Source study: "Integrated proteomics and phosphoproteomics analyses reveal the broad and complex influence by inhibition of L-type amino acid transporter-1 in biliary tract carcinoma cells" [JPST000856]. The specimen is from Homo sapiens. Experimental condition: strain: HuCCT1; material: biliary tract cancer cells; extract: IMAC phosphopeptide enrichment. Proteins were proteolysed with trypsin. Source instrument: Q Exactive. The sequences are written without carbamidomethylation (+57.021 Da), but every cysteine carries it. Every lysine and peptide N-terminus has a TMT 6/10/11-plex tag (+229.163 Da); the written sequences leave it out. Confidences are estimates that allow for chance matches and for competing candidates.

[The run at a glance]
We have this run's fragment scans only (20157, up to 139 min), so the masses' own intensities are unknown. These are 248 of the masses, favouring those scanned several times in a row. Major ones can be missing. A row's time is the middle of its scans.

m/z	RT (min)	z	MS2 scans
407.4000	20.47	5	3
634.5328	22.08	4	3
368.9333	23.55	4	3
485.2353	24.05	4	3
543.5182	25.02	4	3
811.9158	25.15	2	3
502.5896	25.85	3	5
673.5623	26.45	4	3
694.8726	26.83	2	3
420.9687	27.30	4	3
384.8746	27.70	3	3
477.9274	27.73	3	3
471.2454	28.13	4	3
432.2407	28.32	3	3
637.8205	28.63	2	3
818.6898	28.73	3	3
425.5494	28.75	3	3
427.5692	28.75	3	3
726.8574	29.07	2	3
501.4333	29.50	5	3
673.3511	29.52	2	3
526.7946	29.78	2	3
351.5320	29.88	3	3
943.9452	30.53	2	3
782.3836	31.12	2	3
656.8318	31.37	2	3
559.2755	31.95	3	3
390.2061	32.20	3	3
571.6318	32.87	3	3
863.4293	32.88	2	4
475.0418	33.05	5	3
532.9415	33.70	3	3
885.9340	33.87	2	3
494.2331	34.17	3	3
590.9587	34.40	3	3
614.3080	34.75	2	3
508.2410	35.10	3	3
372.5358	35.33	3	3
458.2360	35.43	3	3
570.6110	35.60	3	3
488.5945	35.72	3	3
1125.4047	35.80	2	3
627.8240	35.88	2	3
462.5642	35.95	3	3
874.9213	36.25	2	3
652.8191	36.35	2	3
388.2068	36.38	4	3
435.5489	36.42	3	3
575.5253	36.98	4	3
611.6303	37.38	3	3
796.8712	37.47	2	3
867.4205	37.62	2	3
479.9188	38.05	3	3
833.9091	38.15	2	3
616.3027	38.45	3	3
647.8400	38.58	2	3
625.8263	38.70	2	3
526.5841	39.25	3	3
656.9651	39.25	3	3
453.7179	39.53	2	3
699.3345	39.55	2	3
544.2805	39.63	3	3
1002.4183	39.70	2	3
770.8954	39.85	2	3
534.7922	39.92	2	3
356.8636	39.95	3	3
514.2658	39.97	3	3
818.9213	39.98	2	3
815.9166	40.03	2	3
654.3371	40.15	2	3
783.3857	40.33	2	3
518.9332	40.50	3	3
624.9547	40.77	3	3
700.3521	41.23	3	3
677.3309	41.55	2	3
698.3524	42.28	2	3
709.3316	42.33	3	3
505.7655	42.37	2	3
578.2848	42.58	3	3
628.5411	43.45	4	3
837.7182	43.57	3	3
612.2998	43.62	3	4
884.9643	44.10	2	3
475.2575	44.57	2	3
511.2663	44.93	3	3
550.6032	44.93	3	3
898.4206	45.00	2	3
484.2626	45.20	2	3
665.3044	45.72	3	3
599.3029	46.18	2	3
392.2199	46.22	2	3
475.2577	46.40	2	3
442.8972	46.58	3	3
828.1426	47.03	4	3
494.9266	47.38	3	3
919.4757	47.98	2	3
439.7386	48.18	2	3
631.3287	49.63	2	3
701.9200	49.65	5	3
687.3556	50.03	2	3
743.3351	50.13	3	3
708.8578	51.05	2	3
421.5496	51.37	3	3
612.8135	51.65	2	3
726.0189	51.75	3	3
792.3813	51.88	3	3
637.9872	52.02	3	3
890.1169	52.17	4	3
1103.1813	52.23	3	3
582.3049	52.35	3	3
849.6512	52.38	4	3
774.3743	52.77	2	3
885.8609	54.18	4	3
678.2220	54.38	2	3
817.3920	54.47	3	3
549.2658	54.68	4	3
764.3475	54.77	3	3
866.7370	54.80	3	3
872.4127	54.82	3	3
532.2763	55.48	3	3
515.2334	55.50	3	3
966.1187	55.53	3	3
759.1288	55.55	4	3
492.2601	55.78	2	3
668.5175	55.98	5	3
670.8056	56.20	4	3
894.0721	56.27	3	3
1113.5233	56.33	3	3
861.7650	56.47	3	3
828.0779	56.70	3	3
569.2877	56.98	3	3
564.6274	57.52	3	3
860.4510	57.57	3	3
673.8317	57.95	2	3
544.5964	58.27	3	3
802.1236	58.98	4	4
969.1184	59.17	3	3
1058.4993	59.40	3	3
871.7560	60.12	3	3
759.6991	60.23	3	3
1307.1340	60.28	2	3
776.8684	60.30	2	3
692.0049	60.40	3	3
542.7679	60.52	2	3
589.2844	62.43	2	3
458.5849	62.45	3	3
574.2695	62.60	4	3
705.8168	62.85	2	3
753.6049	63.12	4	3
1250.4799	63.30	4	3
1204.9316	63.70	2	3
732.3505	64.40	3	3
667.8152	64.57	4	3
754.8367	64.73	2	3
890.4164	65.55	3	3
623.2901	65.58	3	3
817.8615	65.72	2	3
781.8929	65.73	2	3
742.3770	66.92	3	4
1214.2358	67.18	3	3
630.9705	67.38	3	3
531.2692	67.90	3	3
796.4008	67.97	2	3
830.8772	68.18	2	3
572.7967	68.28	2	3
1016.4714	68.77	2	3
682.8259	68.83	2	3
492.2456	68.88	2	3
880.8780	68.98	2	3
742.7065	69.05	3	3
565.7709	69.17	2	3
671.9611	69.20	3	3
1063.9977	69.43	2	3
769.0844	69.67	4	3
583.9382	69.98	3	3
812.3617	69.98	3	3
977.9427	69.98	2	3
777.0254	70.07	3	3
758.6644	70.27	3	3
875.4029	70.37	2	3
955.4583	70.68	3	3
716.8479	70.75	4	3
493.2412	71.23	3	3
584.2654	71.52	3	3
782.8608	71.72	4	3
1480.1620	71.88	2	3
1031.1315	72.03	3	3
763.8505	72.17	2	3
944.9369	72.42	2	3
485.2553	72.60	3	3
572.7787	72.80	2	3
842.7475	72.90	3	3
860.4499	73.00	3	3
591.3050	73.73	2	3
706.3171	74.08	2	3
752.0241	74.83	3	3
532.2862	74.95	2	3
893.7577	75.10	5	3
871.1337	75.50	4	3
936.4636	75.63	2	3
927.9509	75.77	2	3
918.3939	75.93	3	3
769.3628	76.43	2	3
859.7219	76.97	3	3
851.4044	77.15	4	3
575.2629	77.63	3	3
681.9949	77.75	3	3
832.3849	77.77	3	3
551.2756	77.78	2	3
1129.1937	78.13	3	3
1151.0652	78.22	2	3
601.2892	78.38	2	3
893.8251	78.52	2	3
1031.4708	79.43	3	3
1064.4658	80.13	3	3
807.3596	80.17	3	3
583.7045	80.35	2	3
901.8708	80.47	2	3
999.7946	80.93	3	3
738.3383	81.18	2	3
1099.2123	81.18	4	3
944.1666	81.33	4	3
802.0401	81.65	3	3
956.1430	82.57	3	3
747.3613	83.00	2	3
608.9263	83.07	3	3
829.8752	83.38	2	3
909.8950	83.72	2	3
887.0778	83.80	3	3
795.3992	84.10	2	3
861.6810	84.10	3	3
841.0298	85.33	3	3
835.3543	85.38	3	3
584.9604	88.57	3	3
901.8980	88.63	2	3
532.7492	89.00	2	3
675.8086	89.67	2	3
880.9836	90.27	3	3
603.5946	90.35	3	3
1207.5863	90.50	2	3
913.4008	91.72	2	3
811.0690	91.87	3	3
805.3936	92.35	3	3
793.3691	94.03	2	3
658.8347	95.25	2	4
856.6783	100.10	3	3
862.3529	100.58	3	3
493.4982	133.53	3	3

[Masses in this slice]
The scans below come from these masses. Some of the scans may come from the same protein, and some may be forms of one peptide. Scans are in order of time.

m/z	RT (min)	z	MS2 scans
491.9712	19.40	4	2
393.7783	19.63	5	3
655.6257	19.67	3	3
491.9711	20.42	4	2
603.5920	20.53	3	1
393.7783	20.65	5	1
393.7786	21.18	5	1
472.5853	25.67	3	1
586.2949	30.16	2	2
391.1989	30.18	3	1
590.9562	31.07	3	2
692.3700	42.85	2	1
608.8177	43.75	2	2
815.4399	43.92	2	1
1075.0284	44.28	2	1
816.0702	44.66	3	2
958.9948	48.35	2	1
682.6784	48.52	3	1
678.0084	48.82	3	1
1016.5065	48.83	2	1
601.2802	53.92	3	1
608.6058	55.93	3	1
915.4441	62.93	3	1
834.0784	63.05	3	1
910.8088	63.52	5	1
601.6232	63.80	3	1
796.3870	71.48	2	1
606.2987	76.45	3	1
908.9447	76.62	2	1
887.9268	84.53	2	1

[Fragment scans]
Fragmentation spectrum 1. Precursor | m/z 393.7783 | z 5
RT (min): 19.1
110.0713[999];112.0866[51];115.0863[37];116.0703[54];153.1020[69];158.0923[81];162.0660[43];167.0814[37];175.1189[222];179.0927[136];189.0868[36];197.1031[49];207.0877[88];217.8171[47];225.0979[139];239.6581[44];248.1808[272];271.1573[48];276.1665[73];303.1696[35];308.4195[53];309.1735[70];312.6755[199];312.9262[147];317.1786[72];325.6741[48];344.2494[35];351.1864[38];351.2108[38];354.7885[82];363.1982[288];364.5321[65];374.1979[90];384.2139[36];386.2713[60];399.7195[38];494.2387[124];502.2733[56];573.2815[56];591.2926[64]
Interpreted peaks: 175.1189 = y1 | 276.1665 = y2 | 363.1982 = y3 | 494.2387 = y4 | 591.2926 = y5 | 354.7885 = y8 3+ | 386.2713 = b1 | 158.0923 = y1-NH3 | 573.2815 = y5-H2O | 189.0868 = int ST | 197.1031 = int HS-CO | 207.0877 = int HS-H2O | 225.0979 = int HS | 110.0713 = immonium H | 112.0866 = immonium R-NH3
Best candidate: RRHSHS(+79.97)HS(+79.97)PMSTR (60%) or RRHS(+79.97)HSHS(+79.97)PMSTR (35%)

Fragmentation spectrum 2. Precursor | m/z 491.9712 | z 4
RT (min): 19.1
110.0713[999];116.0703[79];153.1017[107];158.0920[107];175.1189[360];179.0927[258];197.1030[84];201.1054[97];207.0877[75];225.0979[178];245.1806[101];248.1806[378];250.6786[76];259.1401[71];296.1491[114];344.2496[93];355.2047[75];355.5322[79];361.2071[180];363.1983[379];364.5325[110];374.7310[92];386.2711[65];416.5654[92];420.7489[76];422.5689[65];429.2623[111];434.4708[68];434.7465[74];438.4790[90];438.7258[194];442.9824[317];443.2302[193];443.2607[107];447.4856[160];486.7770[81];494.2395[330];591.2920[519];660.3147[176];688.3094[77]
Interpreted peaks: 175.1189 = y1 | 363.1983 = y3 | 494.2395 = y4 | 591.2920 = y5 | 296.1491 = y5 2+ | 386.2711 = b1 | 158.0920 = y1-NH3 | 259.1401 = y2-NH3 | 660.3147 = y6-H3PO4 | 374.7310 = b4-H3PO4 2+ | 443.2607 = b5-H3PO4 2+ | 486.7770 = b6-H3PO4 2+ | 197.1030 = int HS-CO | 207.0877 = int HS-H2O | 225.0979 = int HS | 110.0713 = immonium H
Best candidate: RRHS(+79.97)HSHS(+79.97)PMSTR (95%)

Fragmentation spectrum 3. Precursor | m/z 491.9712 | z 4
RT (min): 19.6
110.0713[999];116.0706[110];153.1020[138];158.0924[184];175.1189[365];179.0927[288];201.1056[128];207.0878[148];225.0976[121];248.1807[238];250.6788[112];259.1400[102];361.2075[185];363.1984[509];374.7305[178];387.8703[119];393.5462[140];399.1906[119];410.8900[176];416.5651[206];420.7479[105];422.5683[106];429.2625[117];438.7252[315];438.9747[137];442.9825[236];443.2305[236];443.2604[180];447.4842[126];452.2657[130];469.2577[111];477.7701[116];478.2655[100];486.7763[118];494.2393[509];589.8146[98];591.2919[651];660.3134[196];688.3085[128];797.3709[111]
The same precursor as scan 2. The peaks in common include scan 2's y1, y3, y4 and y5.
Interpreted peaks: 175.1189 = y1 | 363.1984 = y3 | 494.2393 = y4 | 591.2919 = y5 | 158.0924 = y1-NH3 | 259.1400 = y2-NH3 | 660.3134 = y6-H3PO4 | 797.3709 = y7-H3PO4 | 399.1906 = y7-H3PO4 2+ | 374.7305 = b4-H3PO4 2+ | 443.2604 = b5-H3PO4 2+ | 486.7763 = b6-H3PO4 2+ | 207.0878 = int HS-H2O | 225.0976 = int HS | 110.0713 = immonium H
Best candidate: RRHS(+79.97)HSHS(+79.97)PMSTR (95%) or RRHSHS(+79.97)HS(+79.97)PMSTR (5%)

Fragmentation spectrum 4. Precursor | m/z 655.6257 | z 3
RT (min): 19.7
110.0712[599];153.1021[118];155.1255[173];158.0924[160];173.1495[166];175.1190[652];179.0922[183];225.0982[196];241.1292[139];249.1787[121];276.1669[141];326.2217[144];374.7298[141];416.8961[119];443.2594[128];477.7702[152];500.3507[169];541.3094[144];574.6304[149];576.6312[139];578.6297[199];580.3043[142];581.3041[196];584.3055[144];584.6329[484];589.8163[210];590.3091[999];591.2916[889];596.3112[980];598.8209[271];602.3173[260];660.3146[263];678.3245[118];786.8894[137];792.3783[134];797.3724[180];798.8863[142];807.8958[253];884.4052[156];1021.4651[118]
Interpreted peaks: 175.1190 = y1 | 276.1669 = y2 | 591.2916 = y5 | 158.0924 = y1-NH3 | 660.3146 = y6-H3PO4 | 797.3724 = y7-H3PO4 | 884.4052 = y8-H3PO4 | 1021.4651 = y9-H3PO4 | 374.7298 = b4-H3PO4 2+ | 443.2594 = b5-H3PO4 2+ | 110.0712 = immonium H
Best candidate: RRHS(+79.97)HSHS(+79.97)PMSTR (85%) or RRHS(+79.97)HS(+79.97)HSPMSTR (10%)

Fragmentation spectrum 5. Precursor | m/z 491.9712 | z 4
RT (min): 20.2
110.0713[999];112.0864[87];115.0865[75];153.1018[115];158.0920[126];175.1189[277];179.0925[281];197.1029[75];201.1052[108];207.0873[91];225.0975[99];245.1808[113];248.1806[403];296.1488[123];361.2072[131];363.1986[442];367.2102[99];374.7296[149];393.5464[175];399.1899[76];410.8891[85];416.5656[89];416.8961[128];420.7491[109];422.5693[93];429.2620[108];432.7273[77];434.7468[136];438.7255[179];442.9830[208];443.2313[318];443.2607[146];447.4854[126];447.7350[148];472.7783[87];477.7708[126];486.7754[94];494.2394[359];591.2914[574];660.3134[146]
Same precursor as scan 2. Shared peaks include scan 2's y1, y3, y4, y5 and y5 2+.
Interpreted peaks: 175.1189 = y1 | 363.1986 = y3 | 494.2394 = y4 | 591.2914 = y5 | 296.1488 = y5 2+ | 158.0920 = y1-NH3 | 660.3134 = y6-H3PO4 | 399.1899 = y7-H3PO4 2+ | 374.7296 = b4-H3PO4 2+ | 443.2607 = b5-H3PO4 2+ | 486.7754 = b6-H3PO4 2+ | 197.1029 = int HS-CO | 207.0873 = int HS-H2O | 225.0975 = int HS | 110.0713 = immonium H | 112.0864 = immonium R-NH3
Best candidate: RRHS(+79.97)HSHS(+79.97)PMSTR (98%)

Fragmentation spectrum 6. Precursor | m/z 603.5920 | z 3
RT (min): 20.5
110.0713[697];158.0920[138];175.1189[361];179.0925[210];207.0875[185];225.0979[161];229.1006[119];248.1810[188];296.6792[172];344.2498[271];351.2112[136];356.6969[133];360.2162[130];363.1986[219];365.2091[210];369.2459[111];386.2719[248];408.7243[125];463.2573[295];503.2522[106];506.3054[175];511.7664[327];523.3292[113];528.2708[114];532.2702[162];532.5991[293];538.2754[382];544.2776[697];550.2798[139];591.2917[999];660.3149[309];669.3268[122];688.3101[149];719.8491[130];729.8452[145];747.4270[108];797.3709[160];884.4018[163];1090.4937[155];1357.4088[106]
Compared with scan 2, the neutral mass is about 156.10 Da lighter. The peaks in common include scan 2's b1, y1, y3 and y5.
Interpreted peaks: 175.1189 = y1 | 363.1986 = y3 | 591.2917 = y5 | 386.2719 = b1 | 523.3292 = b2 | 158.0920 = y1-NH3 | 660.3149 = y6-H3PO4 | 797.3709 = y7-H3PO4 | 884.4018 = y8-H3PO4 | 506.3054 = b2-NH3 | 296.6792 = b3-H3PO4 2+ | 365.2091 = b4-H3PO4 2+ | 408.7243 = b5-H3PO4 2+ | 207.0875 = int HS-H2O | 225.0979 = int HS | 229.1006 = int PM | 110.0713 = immonium H
Best candidate: RHS(+79.97)HSHS(+79.97)PMSTR (99%)

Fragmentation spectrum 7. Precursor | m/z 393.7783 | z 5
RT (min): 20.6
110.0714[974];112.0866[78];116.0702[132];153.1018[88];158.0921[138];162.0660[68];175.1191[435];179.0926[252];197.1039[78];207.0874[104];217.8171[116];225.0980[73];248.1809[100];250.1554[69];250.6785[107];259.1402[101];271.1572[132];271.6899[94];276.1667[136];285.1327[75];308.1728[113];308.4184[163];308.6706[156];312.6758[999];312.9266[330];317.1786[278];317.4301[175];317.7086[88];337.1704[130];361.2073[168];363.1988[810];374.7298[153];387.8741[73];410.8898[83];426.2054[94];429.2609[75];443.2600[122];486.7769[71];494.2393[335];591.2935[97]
The same neutral mass as scan 4, in a different charge state. Shared peaks include scan 4's y1, y2 and y5.
Interpreted peaks: 175.1191 = y1 | 276.1667 = y2 | 363.1988 = y3 | 494.2393 = y4 | 591.2935 = y5 | 271.6899 = b2 2+ | 158.0921 = y1-NH3 | 259.1402 = y2-NH3 | 374.7298 = b4-H3PO4 2+ | 443.2600 = b5-H3PO4 2+ | 486.7769 = b6-H3PO4 2+ | 197.1039 = int HS-CO | 207.0874 = int HS-H2O | 225.0980 = int HS | 110.0714 = immonium H | 112.0866 = immonium R-NH3
Best candidate: RRHS(+79.97)HSHS(+79.97)PMSTR (95%)

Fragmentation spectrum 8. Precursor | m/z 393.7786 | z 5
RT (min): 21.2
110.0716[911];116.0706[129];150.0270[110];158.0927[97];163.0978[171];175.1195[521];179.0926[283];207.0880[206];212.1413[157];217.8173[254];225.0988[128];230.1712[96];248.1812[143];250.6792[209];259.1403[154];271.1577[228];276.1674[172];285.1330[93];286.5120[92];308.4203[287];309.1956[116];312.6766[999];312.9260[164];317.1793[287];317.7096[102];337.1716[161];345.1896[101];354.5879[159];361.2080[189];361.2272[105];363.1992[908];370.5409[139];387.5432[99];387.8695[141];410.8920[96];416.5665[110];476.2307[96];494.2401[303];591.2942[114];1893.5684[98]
Interpreted peaks: 175.1195 = y1 | 276.1674 = y2 | 363.1992 = y3 | 494.2401 = y4 | 591.2942 = y5 | 158.0927 = y1-NH3 | 259.1403 = y2-NH3 | 345.1896 = y3-H2O | 476.2307 = y4-H2O | 110.0716 = immonium H | 230.1712 = tag ion
Best candidate: RRHSHS(+79.97)HS(+79.97)PMSTR (45%) or RRHS(+79.97)HSHS(+79.97)PMSTR (35%) or RRHS(+79.97)HS(+79.97)HSPMSTR (10%)

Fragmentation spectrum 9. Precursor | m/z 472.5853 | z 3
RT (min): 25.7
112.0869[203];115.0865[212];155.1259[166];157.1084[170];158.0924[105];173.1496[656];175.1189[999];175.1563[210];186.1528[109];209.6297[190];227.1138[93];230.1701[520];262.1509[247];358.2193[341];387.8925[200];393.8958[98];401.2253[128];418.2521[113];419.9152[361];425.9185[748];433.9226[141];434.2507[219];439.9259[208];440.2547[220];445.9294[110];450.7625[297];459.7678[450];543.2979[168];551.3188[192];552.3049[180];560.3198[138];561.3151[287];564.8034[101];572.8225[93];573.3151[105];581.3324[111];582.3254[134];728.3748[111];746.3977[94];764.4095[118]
Interpreted peaks: 175.1189 = y1 | 418.2521 = y3 | 209.6297 = y3 2+ | 157.1084 = y1-H2O | 158.0924 = y1-NH3 | 401.2253 = y3-NH3 | 450.7625 = b4-H3PO4 2+ | 439.9259 = p-H3PO4 3+ | 112.0869 = immonium R-NH3 | 230.1701 = tag ion
Best candidate: S(+79.97)KEDSRR (90%)

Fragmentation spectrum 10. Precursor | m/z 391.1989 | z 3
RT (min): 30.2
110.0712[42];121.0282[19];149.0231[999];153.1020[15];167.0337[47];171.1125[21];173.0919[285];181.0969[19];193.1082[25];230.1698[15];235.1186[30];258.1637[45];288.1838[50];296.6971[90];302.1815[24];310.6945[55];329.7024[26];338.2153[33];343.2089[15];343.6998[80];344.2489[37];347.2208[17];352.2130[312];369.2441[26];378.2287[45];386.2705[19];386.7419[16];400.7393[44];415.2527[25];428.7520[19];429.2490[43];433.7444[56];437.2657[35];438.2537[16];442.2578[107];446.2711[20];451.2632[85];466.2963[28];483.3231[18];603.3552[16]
Interpreted peaks: 173.0919 = y2 | 386.2705 = b1 | 483.3231 = b2 | 310.6945 = b3 2+ | 466.2963 = b2-NH3 | 603.3552 = b3-NH3 | 302.1815 = b3-NH3 2+ | 352.2130 = b4-H3PO4 2+ | 400.7393 = b5-H3PO4 2+ | 451.2632 = b6-H3PO4 2+ | 110.0712 = immonium H | 230.1698 = tag ion
Best candidate: RPHT(+79.97)PTPG (99%)

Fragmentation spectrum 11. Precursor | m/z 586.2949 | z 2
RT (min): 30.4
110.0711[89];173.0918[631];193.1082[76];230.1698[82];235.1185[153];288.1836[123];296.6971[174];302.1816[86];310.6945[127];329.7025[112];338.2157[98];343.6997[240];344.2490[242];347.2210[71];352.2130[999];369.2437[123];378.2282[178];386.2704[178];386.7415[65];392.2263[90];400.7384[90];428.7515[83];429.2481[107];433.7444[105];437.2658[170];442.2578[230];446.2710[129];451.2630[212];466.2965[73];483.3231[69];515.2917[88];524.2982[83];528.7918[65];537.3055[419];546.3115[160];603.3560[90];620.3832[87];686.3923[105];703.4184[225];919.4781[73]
The same neutral mass as scan 10, in a different charge state and at about the same time. Recurring here: that scan's b1, b2 and y2.
Interpreted peaks: 173.0918 = y2 | 386.2704 = b1 | 483.3231 = b2 | 620.3832 = b3 | 466.2965 = b2-NH3 | 603.3560 = b3-NH3 | 703.4184 = b4-H3PO4 | 352.2130 = b4-H3PO4 2+ | 400.7384 = b5-H3PO4 2+ | 451.2630 = b6-H3PO4 2+ | 537.3055 = p-H3PO4 2+ | 235.1185 = int PH | 110.0711 = immonium H | 230.1698 = tag ion
Best candidate: RPHT(+79.97)PTPG (99%)

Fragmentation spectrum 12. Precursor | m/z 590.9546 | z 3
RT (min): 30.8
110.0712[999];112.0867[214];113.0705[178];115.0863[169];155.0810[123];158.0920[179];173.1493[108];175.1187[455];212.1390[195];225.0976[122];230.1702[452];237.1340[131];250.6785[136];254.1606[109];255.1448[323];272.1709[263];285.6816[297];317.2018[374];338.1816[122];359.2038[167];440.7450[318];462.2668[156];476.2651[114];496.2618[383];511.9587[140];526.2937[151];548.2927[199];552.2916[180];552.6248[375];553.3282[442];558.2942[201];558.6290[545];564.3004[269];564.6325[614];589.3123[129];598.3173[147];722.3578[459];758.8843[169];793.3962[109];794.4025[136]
Interpreted peaks: 175.1187 = y1 | 272.1709 = y2 | 359.2038 = y3 | 496.2618 = y4 | 722.3578 = y6 | 793.3962 = y7 | 317.2018 = b1 | 285.6816 = b3 2+ | 158.0920 = y1-NH3 | 254.1606 = y2-H2O | 255.1448 = y2-NH3 | 553.3282 = b3-NH3 | 440.7450 = b7-H3PO4 2+ | 476.2651 = b8-H3PO4 2+ | 589.3123 = b10-H3PO4 2+ | 558.2942 = p-H3PO4 3+ | 155.0810 = int PG | 225.0976 = int HS | 110.0712 = immonium H | 112.0867 = immonium R-NH3 | 230.1702 = tag ion
Best candidate: SPRPGSS(+79.97)APEHSPR (80%) or SPRPGS(+79.97)SAPEHSPR (20%)

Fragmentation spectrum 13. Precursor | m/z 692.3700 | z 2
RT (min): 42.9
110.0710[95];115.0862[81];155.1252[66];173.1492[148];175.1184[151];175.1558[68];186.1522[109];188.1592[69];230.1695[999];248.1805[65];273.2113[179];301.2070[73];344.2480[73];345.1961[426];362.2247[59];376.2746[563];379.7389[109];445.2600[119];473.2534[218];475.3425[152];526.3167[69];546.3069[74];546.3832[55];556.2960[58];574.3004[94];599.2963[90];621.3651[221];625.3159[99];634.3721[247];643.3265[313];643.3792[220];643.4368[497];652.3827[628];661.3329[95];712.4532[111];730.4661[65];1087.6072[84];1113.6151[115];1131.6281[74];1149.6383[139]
Interpreted peaks: 376.2746 = y1 | 475.3425 = y2 | 546.3832 = y3 | 643.4368 = y4 | 345.1961 = b1 | 473.2534 = b2 | 574.3004 = b3 | 712.4532 = y5-H3PO4 | 556.2960 = b3-H2O | 643.3265 = b4-H3PO4 | 445.2600 = a2 | 546.3069 = a3 | 643.3792 = p-H3PO4 2+ | 230.1695 = tag ion
Best candidate: DQTS(+79.97)PAVK (90%) or DQT(+79.97)SPAVK (5%)

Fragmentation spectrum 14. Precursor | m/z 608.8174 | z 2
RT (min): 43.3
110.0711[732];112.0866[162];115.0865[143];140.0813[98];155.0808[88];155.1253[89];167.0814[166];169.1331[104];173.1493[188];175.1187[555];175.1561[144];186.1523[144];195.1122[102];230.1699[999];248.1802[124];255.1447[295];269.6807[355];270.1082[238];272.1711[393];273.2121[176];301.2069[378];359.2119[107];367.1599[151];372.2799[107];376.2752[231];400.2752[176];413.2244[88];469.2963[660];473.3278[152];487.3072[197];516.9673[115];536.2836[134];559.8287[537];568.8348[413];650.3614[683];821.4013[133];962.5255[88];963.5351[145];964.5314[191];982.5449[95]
Interpreted peaks: 175.1187 = y1 | 272.1711 = y2 | 650.3614 = y6 | 301.2069 = b1 | 400.2752 = b2 | 255.1447 = y2-NH3 | 536.2836 = y5-NH3 | 469.2963 = b3-H3PO4 | 273.2121 = a1 | 372.2799 = a2 | 559.8287 = p-H3PO4 2+ | 195.1122 = int PP | 112.0866 = immonium R-NH3 | 230.1699 = tag ion
Best candidate: AVS(+79.97)PPPSPR (98%)

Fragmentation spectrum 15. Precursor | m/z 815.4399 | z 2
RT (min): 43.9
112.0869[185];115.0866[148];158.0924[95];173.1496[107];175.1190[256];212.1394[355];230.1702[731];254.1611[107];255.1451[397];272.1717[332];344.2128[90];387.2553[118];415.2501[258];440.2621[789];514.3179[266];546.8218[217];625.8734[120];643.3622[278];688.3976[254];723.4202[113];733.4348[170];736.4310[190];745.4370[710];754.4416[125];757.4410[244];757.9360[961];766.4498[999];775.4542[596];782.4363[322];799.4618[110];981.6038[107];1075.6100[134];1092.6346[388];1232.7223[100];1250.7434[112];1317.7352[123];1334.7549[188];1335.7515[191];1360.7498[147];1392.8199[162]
Interpreted peaks: 175.1190 = y1 | 272.1717 = y2 | 440.2621 = y4 | 344.2128 = b2 | 415.2501 = b3 | 514.3179 = b4 | 643.3622 = b5 | 799.4618 = b6 | 158.0924 = y1-NH3 | 254.1611 = y2-H2O | 255.1451 = y2-NH3 | 733.4348 = y7-H3PO4 | 782.4363 = b6-NH3 | 1092.6346 = b9-H3PO4 | 546.8218 = b9-H3PO4 2+ | 387.2553 = a3 | 766.4498 = p-H3PO4 2+ | 112.0869 = immonium R-NH3 | 230.1702 = tag ion
Best candidate: GGAVERPLT(+79.97)PAPR (99%)

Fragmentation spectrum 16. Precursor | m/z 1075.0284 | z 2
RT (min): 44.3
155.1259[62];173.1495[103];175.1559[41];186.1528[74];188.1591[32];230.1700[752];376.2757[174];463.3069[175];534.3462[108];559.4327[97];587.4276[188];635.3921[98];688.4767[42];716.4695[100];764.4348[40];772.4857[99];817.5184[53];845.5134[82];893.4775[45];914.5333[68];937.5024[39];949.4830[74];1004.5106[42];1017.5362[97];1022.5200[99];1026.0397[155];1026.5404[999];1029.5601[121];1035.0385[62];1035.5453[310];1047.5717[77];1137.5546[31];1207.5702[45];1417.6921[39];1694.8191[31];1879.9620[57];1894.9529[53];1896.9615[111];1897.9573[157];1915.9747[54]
Interpreted peaks: 376.2757 = y1 | 463.3069 = y2 | 534.3462 = y3 | 635.3921 = y4 | 764.4348 = y5 | 893.4775 = y6 | 1022.5200 = y7 | 1137.5546 = y8 | 587.4276 = b1 | 716.4695 = b2 | 845.5134 = b3 | 1004.5106 = y7-H2O | 914.5333 = b4-H3PO4 | 1029.5601 = b5-H3PO4 | 559.4327 = a1 | 688.4767 = a2 | 817.5184 = a3 | 1026.0397 = p-H3PO4 2+ | 230.1700 = tag ion
Best candidate: KEES(+79.97)DEEETASK (99%)

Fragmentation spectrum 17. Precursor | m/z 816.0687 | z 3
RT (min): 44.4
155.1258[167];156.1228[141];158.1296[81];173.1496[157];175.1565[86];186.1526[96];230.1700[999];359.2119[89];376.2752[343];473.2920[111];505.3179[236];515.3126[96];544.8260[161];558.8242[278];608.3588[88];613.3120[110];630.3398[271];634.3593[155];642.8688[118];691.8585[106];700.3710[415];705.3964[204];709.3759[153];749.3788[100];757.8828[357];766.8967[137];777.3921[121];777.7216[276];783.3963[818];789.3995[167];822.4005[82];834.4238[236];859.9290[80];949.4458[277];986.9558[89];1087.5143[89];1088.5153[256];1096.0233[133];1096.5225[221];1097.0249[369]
Interpreted peaks: 376.2752 = y1 | 505.3179 = y2 | 634.3593 = y3 | 705.3964 = y4 | 359.2119 = b1 | 515.3126 = b2 | 630.3398 = b3 | 558.8242 = b5 2+ | 608.3588 = b6 2+ | 691.8585 = b7 2+ | 613.3120 = b3-NH3 | 642.8688 = b7-H3PO4 2+ | 473.2920 = int DK | 230.1700 = tag ion
Best candidate: ERDKEVS(+79.97)DDEAEEK (99%)

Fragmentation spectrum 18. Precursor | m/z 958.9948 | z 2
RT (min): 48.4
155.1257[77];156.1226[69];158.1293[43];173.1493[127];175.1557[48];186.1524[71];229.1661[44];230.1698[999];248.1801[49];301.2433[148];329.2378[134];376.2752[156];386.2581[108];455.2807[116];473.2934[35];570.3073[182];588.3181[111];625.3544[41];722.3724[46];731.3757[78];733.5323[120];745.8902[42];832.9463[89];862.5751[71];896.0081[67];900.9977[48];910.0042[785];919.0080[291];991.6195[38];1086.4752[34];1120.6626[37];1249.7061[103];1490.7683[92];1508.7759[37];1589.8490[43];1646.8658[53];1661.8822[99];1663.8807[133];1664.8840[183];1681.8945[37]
Interpreted peaks: 376.2752 = y1 | 733.5323 = y2 | 862.5751 = y3 | 991.6195 = y4 | 1120.6626 = y5 | 1249.7061 = y6 | 625.3544 = y6 2+ | 329.2378 = b1 | 386.2581 = b2 | 1490.7683 = y9-H3PO4 | 745.8902 = y9-H3PO4 2+ | 455.2807 = b3-H3PO4 | 570.3073 = b4-H3PO4 | 1086.4752 = b8-H3PO4 | 722.3724 = b9-H3PO4 2+ | 301.2433 = a1 | 910.0042 = p-H3PO4 2+ | 230.1698 = tag ion
Best candidate: VGS(+79.97)DEEEEKK (99%)

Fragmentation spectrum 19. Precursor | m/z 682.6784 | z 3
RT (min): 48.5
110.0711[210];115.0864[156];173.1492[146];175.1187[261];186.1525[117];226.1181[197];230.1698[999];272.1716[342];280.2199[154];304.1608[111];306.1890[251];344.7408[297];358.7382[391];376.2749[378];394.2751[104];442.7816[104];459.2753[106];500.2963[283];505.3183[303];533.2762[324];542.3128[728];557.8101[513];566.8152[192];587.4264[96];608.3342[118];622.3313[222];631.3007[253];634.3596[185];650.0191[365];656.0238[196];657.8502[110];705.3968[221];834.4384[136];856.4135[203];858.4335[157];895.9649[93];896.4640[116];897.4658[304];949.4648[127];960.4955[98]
Relative to scan 17, this peptide measures about 400.17 Da lighter. The peaks in common include scan 17's y1, y2, y3 and y4. Moved by the same mass, divided by the ion's charge: scan 17's b5 2+ to 358.7382 (b2 2+ here).
Interpreted peaks: 376.2749 = y1 | 505.3183 = y2 | 634.3596 = y3 | 705.3968 = y4 | 834.4384 = y5 | 949.4648 = y6 | 587.4264 = b1 | 358.7382 = b2 2+ | 442.7816 = b4-H3PO4 2+ | 500.2963 = b5-H3PO4 2+ | 557.8101 = b6-H3PO4 2+ | 622.3313 = b7-H3PO4 2+ | 657.8502 = b8-H3PO4 2+ | 650.0191 = p-H3PO4 3+ | 230.1698 = tag ion
Best candidate: KEVS(+79.97)DDEAEEK (99%)

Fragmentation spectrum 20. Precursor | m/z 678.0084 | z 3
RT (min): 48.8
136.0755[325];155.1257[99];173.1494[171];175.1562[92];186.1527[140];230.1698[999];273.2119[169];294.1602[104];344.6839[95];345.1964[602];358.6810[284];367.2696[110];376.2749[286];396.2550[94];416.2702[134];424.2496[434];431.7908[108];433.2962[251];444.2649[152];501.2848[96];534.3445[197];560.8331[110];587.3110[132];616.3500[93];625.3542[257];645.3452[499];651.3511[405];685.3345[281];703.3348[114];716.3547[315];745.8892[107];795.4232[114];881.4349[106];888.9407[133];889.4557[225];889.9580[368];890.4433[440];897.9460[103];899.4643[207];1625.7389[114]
Compared with scan 18, the neutral mass is about 115.03 Da heavier. Recurring here: that scan's y1 and y6 2+. Moved by the same mass: scan 18's b1 to 444.2649 (b2 here), b2 to 501.2848 (b3 here).
Interpreted peaks: 376.2749 = y1 | 367.2696 = y2 2+ | 431.7908 = y3 2+ | 560.8331 = y5 2+ | 625.3542 = y6 2+ | 345.1964 = b1 | 444.2649 = b2 | 501.2848 = b3 | 616.3500 = y6-H2O 2+ | 745.8892 = y9-H3PO4 2+ | 795.4232 = y10-H3PO4 2+ | 685.3345 = b5-H3PO4 | 416.2702 = a2 | 645.3452 = p-H3PO4 3+ | 230.1698 = tag ion
Best candidate: DVGS(+79.97)DEEEEKK (99%)

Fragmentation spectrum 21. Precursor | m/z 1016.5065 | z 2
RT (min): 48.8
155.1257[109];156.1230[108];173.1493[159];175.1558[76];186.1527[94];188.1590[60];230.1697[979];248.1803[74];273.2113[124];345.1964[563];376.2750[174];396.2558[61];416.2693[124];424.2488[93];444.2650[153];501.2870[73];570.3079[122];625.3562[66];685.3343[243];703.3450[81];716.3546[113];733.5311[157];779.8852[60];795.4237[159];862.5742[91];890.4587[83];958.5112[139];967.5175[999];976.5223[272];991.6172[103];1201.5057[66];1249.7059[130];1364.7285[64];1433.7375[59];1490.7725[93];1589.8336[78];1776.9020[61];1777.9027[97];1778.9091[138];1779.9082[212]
The same neutral mass as scan 20, in a different charge state and at about the same time. Recurring here: scan 20's b1, b2, b3, y1 and y6 2+.
Interpreted peaks: 376.2750 = y1 | 733.5311 = y2 | 862.5742 = y3 | 991.6172 = y4 | 1249.7059 = y6 | 625.3562 = y6 2+ | 1364.7285 = y7 | 345.1964 = b1 | 444.2650 = b2 | 501.2870 = b3 | 1433.7375 = y8-H3PO4 | 1490.7725 = y9-H3PO4 | 1589.8336 = y10-H3PO4 | 795.4237 = y10-H3PO4 2+ | 570.3079 = b4-H3PO4 | 685.3343 = b5-H3PO4 | 1201.5057 = b9-H3PO4 | 779.8852 = b10-H3PO4 2+ | 416.2693 = a2 | 967.5175 = p-H3PO4 2+ | 230.1697 = tag ion
Best candidate: DVGS(+79.97)DEEEEKK (99%)

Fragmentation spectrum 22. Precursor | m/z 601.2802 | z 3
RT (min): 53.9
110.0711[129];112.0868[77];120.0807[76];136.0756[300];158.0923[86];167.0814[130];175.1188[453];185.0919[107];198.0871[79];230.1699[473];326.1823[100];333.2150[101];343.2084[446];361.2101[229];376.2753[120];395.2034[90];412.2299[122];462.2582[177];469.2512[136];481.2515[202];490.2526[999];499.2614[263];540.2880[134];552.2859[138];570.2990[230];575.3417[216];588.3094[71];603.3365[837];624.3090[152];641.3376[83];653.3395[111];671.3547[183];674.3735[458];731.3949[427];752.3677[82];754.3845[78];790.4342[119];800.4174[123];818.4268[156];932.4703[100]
Interpreted peaks: 175.1188 = y1 | 343.2084 = y3 | 361.2101 = b1 | 490.2526 = b2 | 603.3365 = b3 | 674.3735 = b4 | 731.3949 = b5 | 818.4268 = b6 | 932.4703 = b7 | 158.0923 = y1-NH3 | 326.1823 = y3-NH3 | 412.2299 = y4-H3PO4 | 499.2614 = y5-H3PO4 | 570.2990 = y6-H3PO4 | 800.4174 = b6-H2O | 333.2150 = a1 | 462.2582 = a2 | 575.3417 = a3 | 790.4342 = a6 | 112.0868 = immonium R-NH3 | 230.1699 = tag ion
Best candidate: MELAGSNTTASS(+79.97)PAR (85%) or another sequence or form (15%)

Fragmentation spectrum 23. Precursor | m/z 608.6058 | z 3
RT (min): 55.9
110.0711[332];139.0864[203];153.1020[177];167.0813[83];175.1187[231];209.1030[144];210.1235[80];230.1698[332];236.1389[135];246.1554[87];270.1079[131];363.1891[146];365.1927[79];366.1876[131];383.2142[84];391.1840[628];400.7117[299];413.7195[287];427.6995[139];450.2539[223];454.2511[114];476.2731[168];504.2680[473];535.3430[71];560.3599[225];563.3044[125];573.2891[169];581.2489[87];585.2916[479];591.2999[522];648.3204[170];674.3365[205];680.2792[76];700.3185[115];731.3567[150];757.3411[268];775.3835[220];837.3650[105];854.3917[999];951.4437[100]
Interpreted peaks: 175.1187 = y1 | 246.1554 = y2 | 383.2142 = y3 | 454.2511 = y4 | 585.2916 = y5 | 700.3185 = y6 | 757.3411 = y7 | 854.3917 = y8 | 427.6995 = y8 2+ | 951.4437 = y9 | 366.1876 = y3-NH3 | 837.3650 = y8-NH3 | 270.1079 = int PGD | 110.0711 = immonium H | 230.1698 = tag ion
Best candidate: CLSTT(+79.97)PPGDMAHAR with an M+1 precursor (75%) or CLS(+79.97)TTPPGDMAHAR with an M+1 precursor (10%) or CLST(+79.97)TPPGDMAHAR with an M+1 precursor (10%)

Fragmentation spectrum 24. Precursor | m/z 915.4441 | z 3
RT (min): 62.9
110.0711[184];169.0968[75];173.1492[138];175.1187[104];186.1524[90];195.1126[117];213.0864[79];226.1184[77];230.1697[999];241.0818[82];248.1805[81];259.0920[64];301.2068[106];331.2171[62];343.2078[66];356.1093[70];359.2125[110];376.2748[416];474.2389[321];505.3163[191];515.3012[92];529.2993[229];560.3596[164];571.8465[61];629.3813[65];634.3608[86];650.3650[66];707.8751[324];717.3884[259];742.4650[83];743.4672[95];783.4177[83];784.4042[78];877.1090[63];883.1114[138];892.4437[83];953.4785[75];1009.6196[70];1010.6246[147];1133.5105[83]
Interpreted peaks: 376.2748 = y1 | 505.3163 = y2 | 634.3608 = y3 | 892.4437 = y5 | 359.2125 = b1 | 474.2389 = b2 | 529.2993 = b5 2+ | 650.3650 = b7 2+ | 707.8751 = b8 2+ | 1133.5105 = y8-H3PO4 | 331.2171 = a1 | 230.1697 = tag ion
Best candidate: EDKPEIEDVGS(+79.97)DEEEEK (99%)

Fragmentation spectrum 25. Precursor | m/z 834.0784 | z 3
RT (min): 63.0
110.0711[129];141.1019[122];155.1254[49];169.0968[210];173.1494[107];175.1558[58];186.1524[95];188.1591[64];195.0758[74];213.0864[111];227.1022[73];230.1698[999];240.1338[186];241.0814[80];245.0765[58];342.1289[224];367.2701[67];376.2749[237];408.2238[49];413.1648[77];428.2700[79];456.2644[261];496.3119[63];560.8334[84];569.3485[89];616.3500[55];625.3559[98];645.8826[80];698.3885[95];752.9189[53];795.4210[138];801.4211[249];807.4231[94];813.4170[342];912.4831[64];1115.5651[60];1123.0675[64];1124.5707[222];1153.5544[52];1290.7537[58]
Relative to scan 20, this peptide measures about 468.21 Da heavier. Shared peaks include that scan's y1, y2 2+, y5 2+ and y6 2+. Moved by the same mass: that scan's b1 to 813.4170 (b5 here), b2 to 912.4831 (b6 here).
Interpreted peaks: 376.2749 = y1 | 367.2701 = y2 2+ | 496.3119 = y4 2+ | 560.8334 = y5 2+ | 625.3559 = y6 2+ | 456.2644 = b2 | 569.3485 = b3 | 698.3885 = b4 | 813.4170 = b5 | 912.4831 = b6 | 616.3500 = y6-H2O 2+ | 1153.5544 = b9-H3PO4 | 428.2700 = a2 | 801.4211 = p-H3PO4 3+ | 230.1698 = tag ion
Best candidate: PEIEDVGS(+79.97)DEEEEKK (99%)

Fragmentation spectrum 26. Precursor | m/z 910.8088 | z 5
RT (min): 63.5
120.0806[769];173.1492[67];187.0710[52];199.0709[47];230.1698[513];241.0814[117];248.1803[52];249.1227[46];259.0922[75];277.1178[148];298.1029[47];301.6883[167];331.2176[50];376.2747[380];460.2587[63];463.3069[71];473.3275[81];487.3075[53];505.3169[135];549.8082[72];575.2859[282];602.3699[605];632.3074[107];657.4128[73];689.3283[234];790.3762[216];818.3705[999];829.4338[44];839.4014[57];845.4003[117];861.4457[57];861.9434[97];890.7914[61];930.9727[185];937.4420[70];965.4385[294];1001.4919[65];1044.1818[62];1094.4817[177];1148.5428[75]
Interpreted peaks: none made
Best candidate: no reliable match

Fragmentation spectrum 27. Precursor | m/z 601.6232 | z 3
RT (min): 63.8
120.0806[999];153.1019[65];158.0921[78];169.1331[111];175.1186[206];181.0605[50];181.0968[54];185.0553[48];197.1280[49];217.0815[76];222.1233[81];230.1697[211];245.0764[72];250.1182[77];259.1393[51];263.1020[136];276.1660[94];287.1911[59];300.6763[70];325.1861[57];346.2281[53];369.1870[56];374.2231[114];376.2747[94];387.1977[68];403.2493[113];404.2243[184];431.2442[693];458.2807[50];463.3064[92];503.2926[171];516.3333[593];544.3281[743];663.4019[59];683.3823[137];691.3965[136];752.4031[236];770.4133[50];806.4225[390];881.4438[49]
Interpreted peaks: 175.1186 = y1 | 276.1660 = y2 | 404.2243 = y3 | 503.2926 = y4 | 300.6763 = y5 2+ | 287.1911 = b1 | 374.2231 = b2 | 431.2442 = b3 | 544.3281 = b4 | 691.3965 = b5 | 806.4225 = b6 | 158.0921 = y1-NH3 | 259.1393 = y2-NH3 | 387.1977 = y3-NH3 | 683.3823 = y6-H3PO4 | 770.4133 = y7-H3PO4 | 346.2281 = a2 | 403.2493 = a3 | 516.3333 = a4 | 663.4019 = a5 | 169.1331 = int PV-CO | 197.1280 = int PV | 217.0815 = int ES | 245.0764 = int DE | 263.1020 = int FD | 325.1861 = int PVQ | 120.0806 = immonium F | 230.1697 = tag ion
Best candidate: GSGIFDEST(+79.97)PVQTR (95%) or GSGIFDES(+79.97)TPVQTR (5%)

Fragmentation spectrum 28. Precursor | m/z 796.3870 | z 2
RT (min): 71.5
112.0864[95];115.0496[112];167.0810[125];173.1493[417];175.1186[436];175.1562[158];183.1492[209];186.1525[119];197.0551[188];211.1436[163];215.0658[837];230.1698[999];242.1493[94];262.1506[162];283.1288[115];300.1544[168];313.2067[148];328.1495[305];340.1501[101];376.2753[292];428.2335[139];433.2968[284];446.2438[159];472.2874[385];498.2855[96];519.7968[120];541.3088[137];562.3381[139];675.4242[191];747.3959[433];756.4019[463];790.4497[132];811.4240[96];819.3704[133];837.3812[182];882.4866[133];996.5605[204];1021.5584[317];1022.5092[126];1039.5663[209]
Interpreted peaks: 376.2753 = y1 | 433.2968 = y2 | 562.3381 = y3 | 675.4242 = y4 | 790.4497 = y5 | 428.2335 = b2-H3PO4 | 819.3704 = b5-H3PO4 | 747.3959 = p-H3PO4 2+ | 230.1698 = tag ion
Best candidate: T(+79.97)DFEDIEGK (99%)

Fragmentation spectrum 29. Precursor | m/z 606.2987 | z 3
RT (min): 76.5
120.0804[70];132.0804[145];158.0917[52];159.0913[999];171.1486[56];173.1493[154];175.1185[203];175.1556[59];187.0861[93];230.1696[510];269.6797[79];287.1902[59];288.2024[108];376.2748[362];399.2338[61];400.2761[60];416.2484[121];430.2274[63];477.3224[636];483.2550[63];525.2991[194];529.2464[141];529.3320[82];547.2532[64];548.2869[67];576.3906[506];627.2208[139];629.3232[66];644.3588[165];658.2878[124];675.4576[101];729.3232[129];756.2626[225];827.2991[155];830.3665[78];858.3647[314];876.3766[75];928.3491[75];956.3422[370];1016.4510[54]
Interpreted peaks: 376.2748 = y1 | 477.3224 = y2 | 576.3906 = y3 | 675.4576 = y4 | 627.2208 = b3 | 756.2626 = b4 | 827.2991 = b5 | 956.3422 = b6 | 529.2464 = b3-H3PO4 | 658.2878 = b4-H3PO4 | 729.3232 = b5-H3PO4 | 858.3647 = b6-H3PO4 | 928.3491 = a6 | 159.0913 = immonium W | 230.1696 = tag ion
Best candidate: S(+79.97)DDEAEWVVTK (99%)

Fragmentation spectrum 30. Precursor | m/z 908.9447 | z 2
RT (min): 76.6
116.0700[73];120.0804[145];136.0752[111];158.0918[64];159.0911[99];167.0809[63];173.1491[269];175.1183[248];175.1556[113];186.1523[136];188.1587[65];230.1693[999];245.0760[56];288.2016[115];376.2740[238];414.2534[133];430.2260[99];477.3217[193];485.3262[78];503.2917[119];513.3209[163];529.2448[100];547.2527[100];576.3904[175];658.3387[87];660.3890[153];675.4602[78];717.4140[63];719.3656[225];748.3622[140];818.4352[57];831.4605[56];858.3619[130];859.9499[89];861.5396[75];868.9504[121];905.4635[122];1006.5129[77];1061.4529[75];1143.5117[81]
The same neutral mass as scan 29, in a different charge state and at about the same time. Shared peaks include scan 29's y1, y2, y3 and y4.
Interpreted peaks: 376.2740 = y1 | 477.3217 = y2 | 576.3904 = y3 | 675.4602 = y4 | 861.5396 = y5 | 529.2448 = b3-H3PO4 | 858.3619 = b6-H3PO4 | 1143.5117 = b8-H3PO4 | 859.9499 = p-H3PO4 2+ | 159.0911 = immonium W | 230.1693 = tag ion
Best candidate: S(+79.97)DDEAEWVVTK (99%)

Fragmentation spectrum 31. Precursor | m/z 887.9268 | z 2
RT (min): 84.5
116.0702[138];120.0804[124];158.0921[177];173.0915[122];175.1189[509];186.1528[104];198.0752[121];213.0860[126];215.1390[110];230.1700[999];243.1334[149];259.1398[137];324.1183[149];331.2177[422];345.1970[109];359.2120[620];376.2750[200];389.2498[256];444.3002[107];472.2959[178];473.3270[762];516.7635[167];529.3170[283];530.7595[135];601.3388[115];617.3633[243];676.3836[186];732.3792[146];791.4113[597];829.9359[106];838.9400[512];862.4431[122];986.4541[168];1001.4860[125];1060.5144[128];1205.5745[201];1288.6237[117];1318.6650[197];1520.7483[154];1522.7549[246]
Interpreted peaks: 175.1189 = y1 | 389.2498 = y3 | 617.3633 = y5 | 359.2120 = b1 | 472.2959 = b2 | 529.3170 = b3 | 676.3836 = b4 | 791.4113 = b5 | 862.4431 = b6 | 158.0921 = y1-NH3 | 259.1398 = y2-NH3 | 1001.4860 = y9-H3PO4 | 1205.5745 = y11-H3PO4 | 1318.6650 = y12-H3PO4 | 1060.5144 = b8-H3PO4 | 1288.6237 = b10-H3PO4 | 331.2177 = a1 | 444.3002 = a2 | 838.9400 = p-H3PO4 2+ | 215.1390 = int LT | 243.1334 = int EL | 120.0804 = immonium F | 230.1700 = tag ion
Best candidate: ELGFDAS(+79.97)EVELTR (99%)

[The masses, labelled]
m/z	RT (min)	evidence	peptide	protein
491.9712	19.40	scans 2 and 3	RRHS(+79.97)HSHS(+79.97)PMSTR	TRA2B
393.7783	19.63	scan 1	RRHSHS(+79.97)HS(+79.97)PMSTR (site uncertain)	TRA2B
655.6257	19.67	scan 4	RRHS(+79.97)HSHS(+79.97)PMSTR (site uncertain)	TRA2B
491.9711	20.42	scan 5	RRHS(+79.97)HSHS(+79.97)PMSTR	TRA2B
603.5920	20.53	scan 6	RHS(+79.97)HSHS(+79.97)PMSTR	TRA2B
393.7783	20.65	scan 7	RRHS(+79.97)HSHS(+79.97)PMSTR	TRA2B
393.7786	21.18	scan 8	RRHSHS(+79.97)HS(+79.97)PMSTR (site uncertain)	TRA2B
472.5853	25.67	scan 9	S(+79.97)KEDSRR	TRA2B
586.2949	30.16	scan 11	RPHT(+79.97)PTPG	TRA2B
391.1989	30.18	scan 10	RPHT(+79.97)PTPG	TRA2B
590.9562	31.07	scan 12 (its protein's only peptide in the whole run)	SPRPGSS(+79.97)APEHSPR (site uncertain)	ULK1 (rests on one peptide)
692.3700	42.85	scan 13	DQTS(+79.97)PAVK (site uncertain)	KIAA1671
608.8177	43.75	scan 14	AVS(+79.97)PPPSPR	TNRC18
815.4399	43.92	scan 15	GGAVERPLT(+79.97)PAPR	TNRC18
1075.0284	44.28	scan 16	KEES(+79.97)DEEETASK	KIAA1671
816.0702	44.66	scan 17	ERDKEVS(+79.97)DDEAEEK	HSP90AA1
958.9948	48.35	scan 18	VGS(+79.97)DEEEEKK	HSP90AA1 (or a close relative)
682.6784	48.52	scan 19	KEVS(+79.97)DDEAEEK	HSP90AA1
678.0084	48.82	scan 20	DVGS(+79.97)DEEEEKK	HSP90AA1 (or a close relative)
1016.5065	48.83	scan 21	DVGS(+79.97)DEEEEKK	HSP90AA1 (or a close relative)
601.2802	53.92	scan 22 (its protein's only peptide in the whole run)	MELAGSNTTASS(+79.97)PAR	BAZ2A (rests on one peptide)
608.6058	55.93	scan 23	CLSTT(+79.97)PPGDMAHAR with an M+1 precursor (site uncertain)	KIAA1671
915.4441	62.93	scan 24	EDKPEIEDVGS(+79.97)DEEEEK	HSP90AA1
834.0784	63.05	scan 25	PEIEDVGS(+79.97)DEEEEKK	HSP90AA1 (or a close relative)
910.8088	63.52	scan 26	unlabelled	-
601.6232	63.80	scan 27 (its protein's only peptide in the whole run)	GSGIFDEST(+79.97)PVQTR (site uncertain)	JPT2 (rests on one peptide)
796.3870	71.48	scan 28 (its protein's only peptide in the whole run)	T(+79.97)DFEDIEGK	STAG2 (rests on one peptide)
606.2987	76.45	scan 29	S(+79.97)DDEAEWVVTK	EHD2
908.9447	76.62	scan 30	S(+79.97)DDEAEWVVTK	EHD2
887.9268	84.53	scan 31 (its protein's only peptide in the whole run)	ELGFDAS(+79.97)EVELTR	CCN1 (rests on one peptide)

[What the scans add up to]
- Scans 1, 2, 3, 4, 5, 6, 7, 8, 9, 10 and 11: 4 peptides of Transformer-2 protein homolog beta (TRA2B, P62995). These scans cover residues 39-45, 92-104 and 198-205 of its 288 residues.
- Scans 13, 16 and 23: 3 peptides of Uncharacterized protein KIAA1671 (KIAA1671, Q9BY89). These scans cover residues 631-644, 1009-1016 and 1698-1709 of its 1806 residues.
- Scans 14 and 15: 2 peptides of Trinucleotide repeat-containing gene 18 protein (TNRC18, O15417). These scans cover residues 989-997 and 2138-2150 of its 2968 residues.
- Scans 17, 18, 19, 20, 21, 24 and 25: 6 peptides of Heat shock protein HSP 90-alpha (HSP90AA1, P07900). These scans cover residues 225-238 and 253-270 of its 732 residues. 3 of the peptides could also come from a close relative.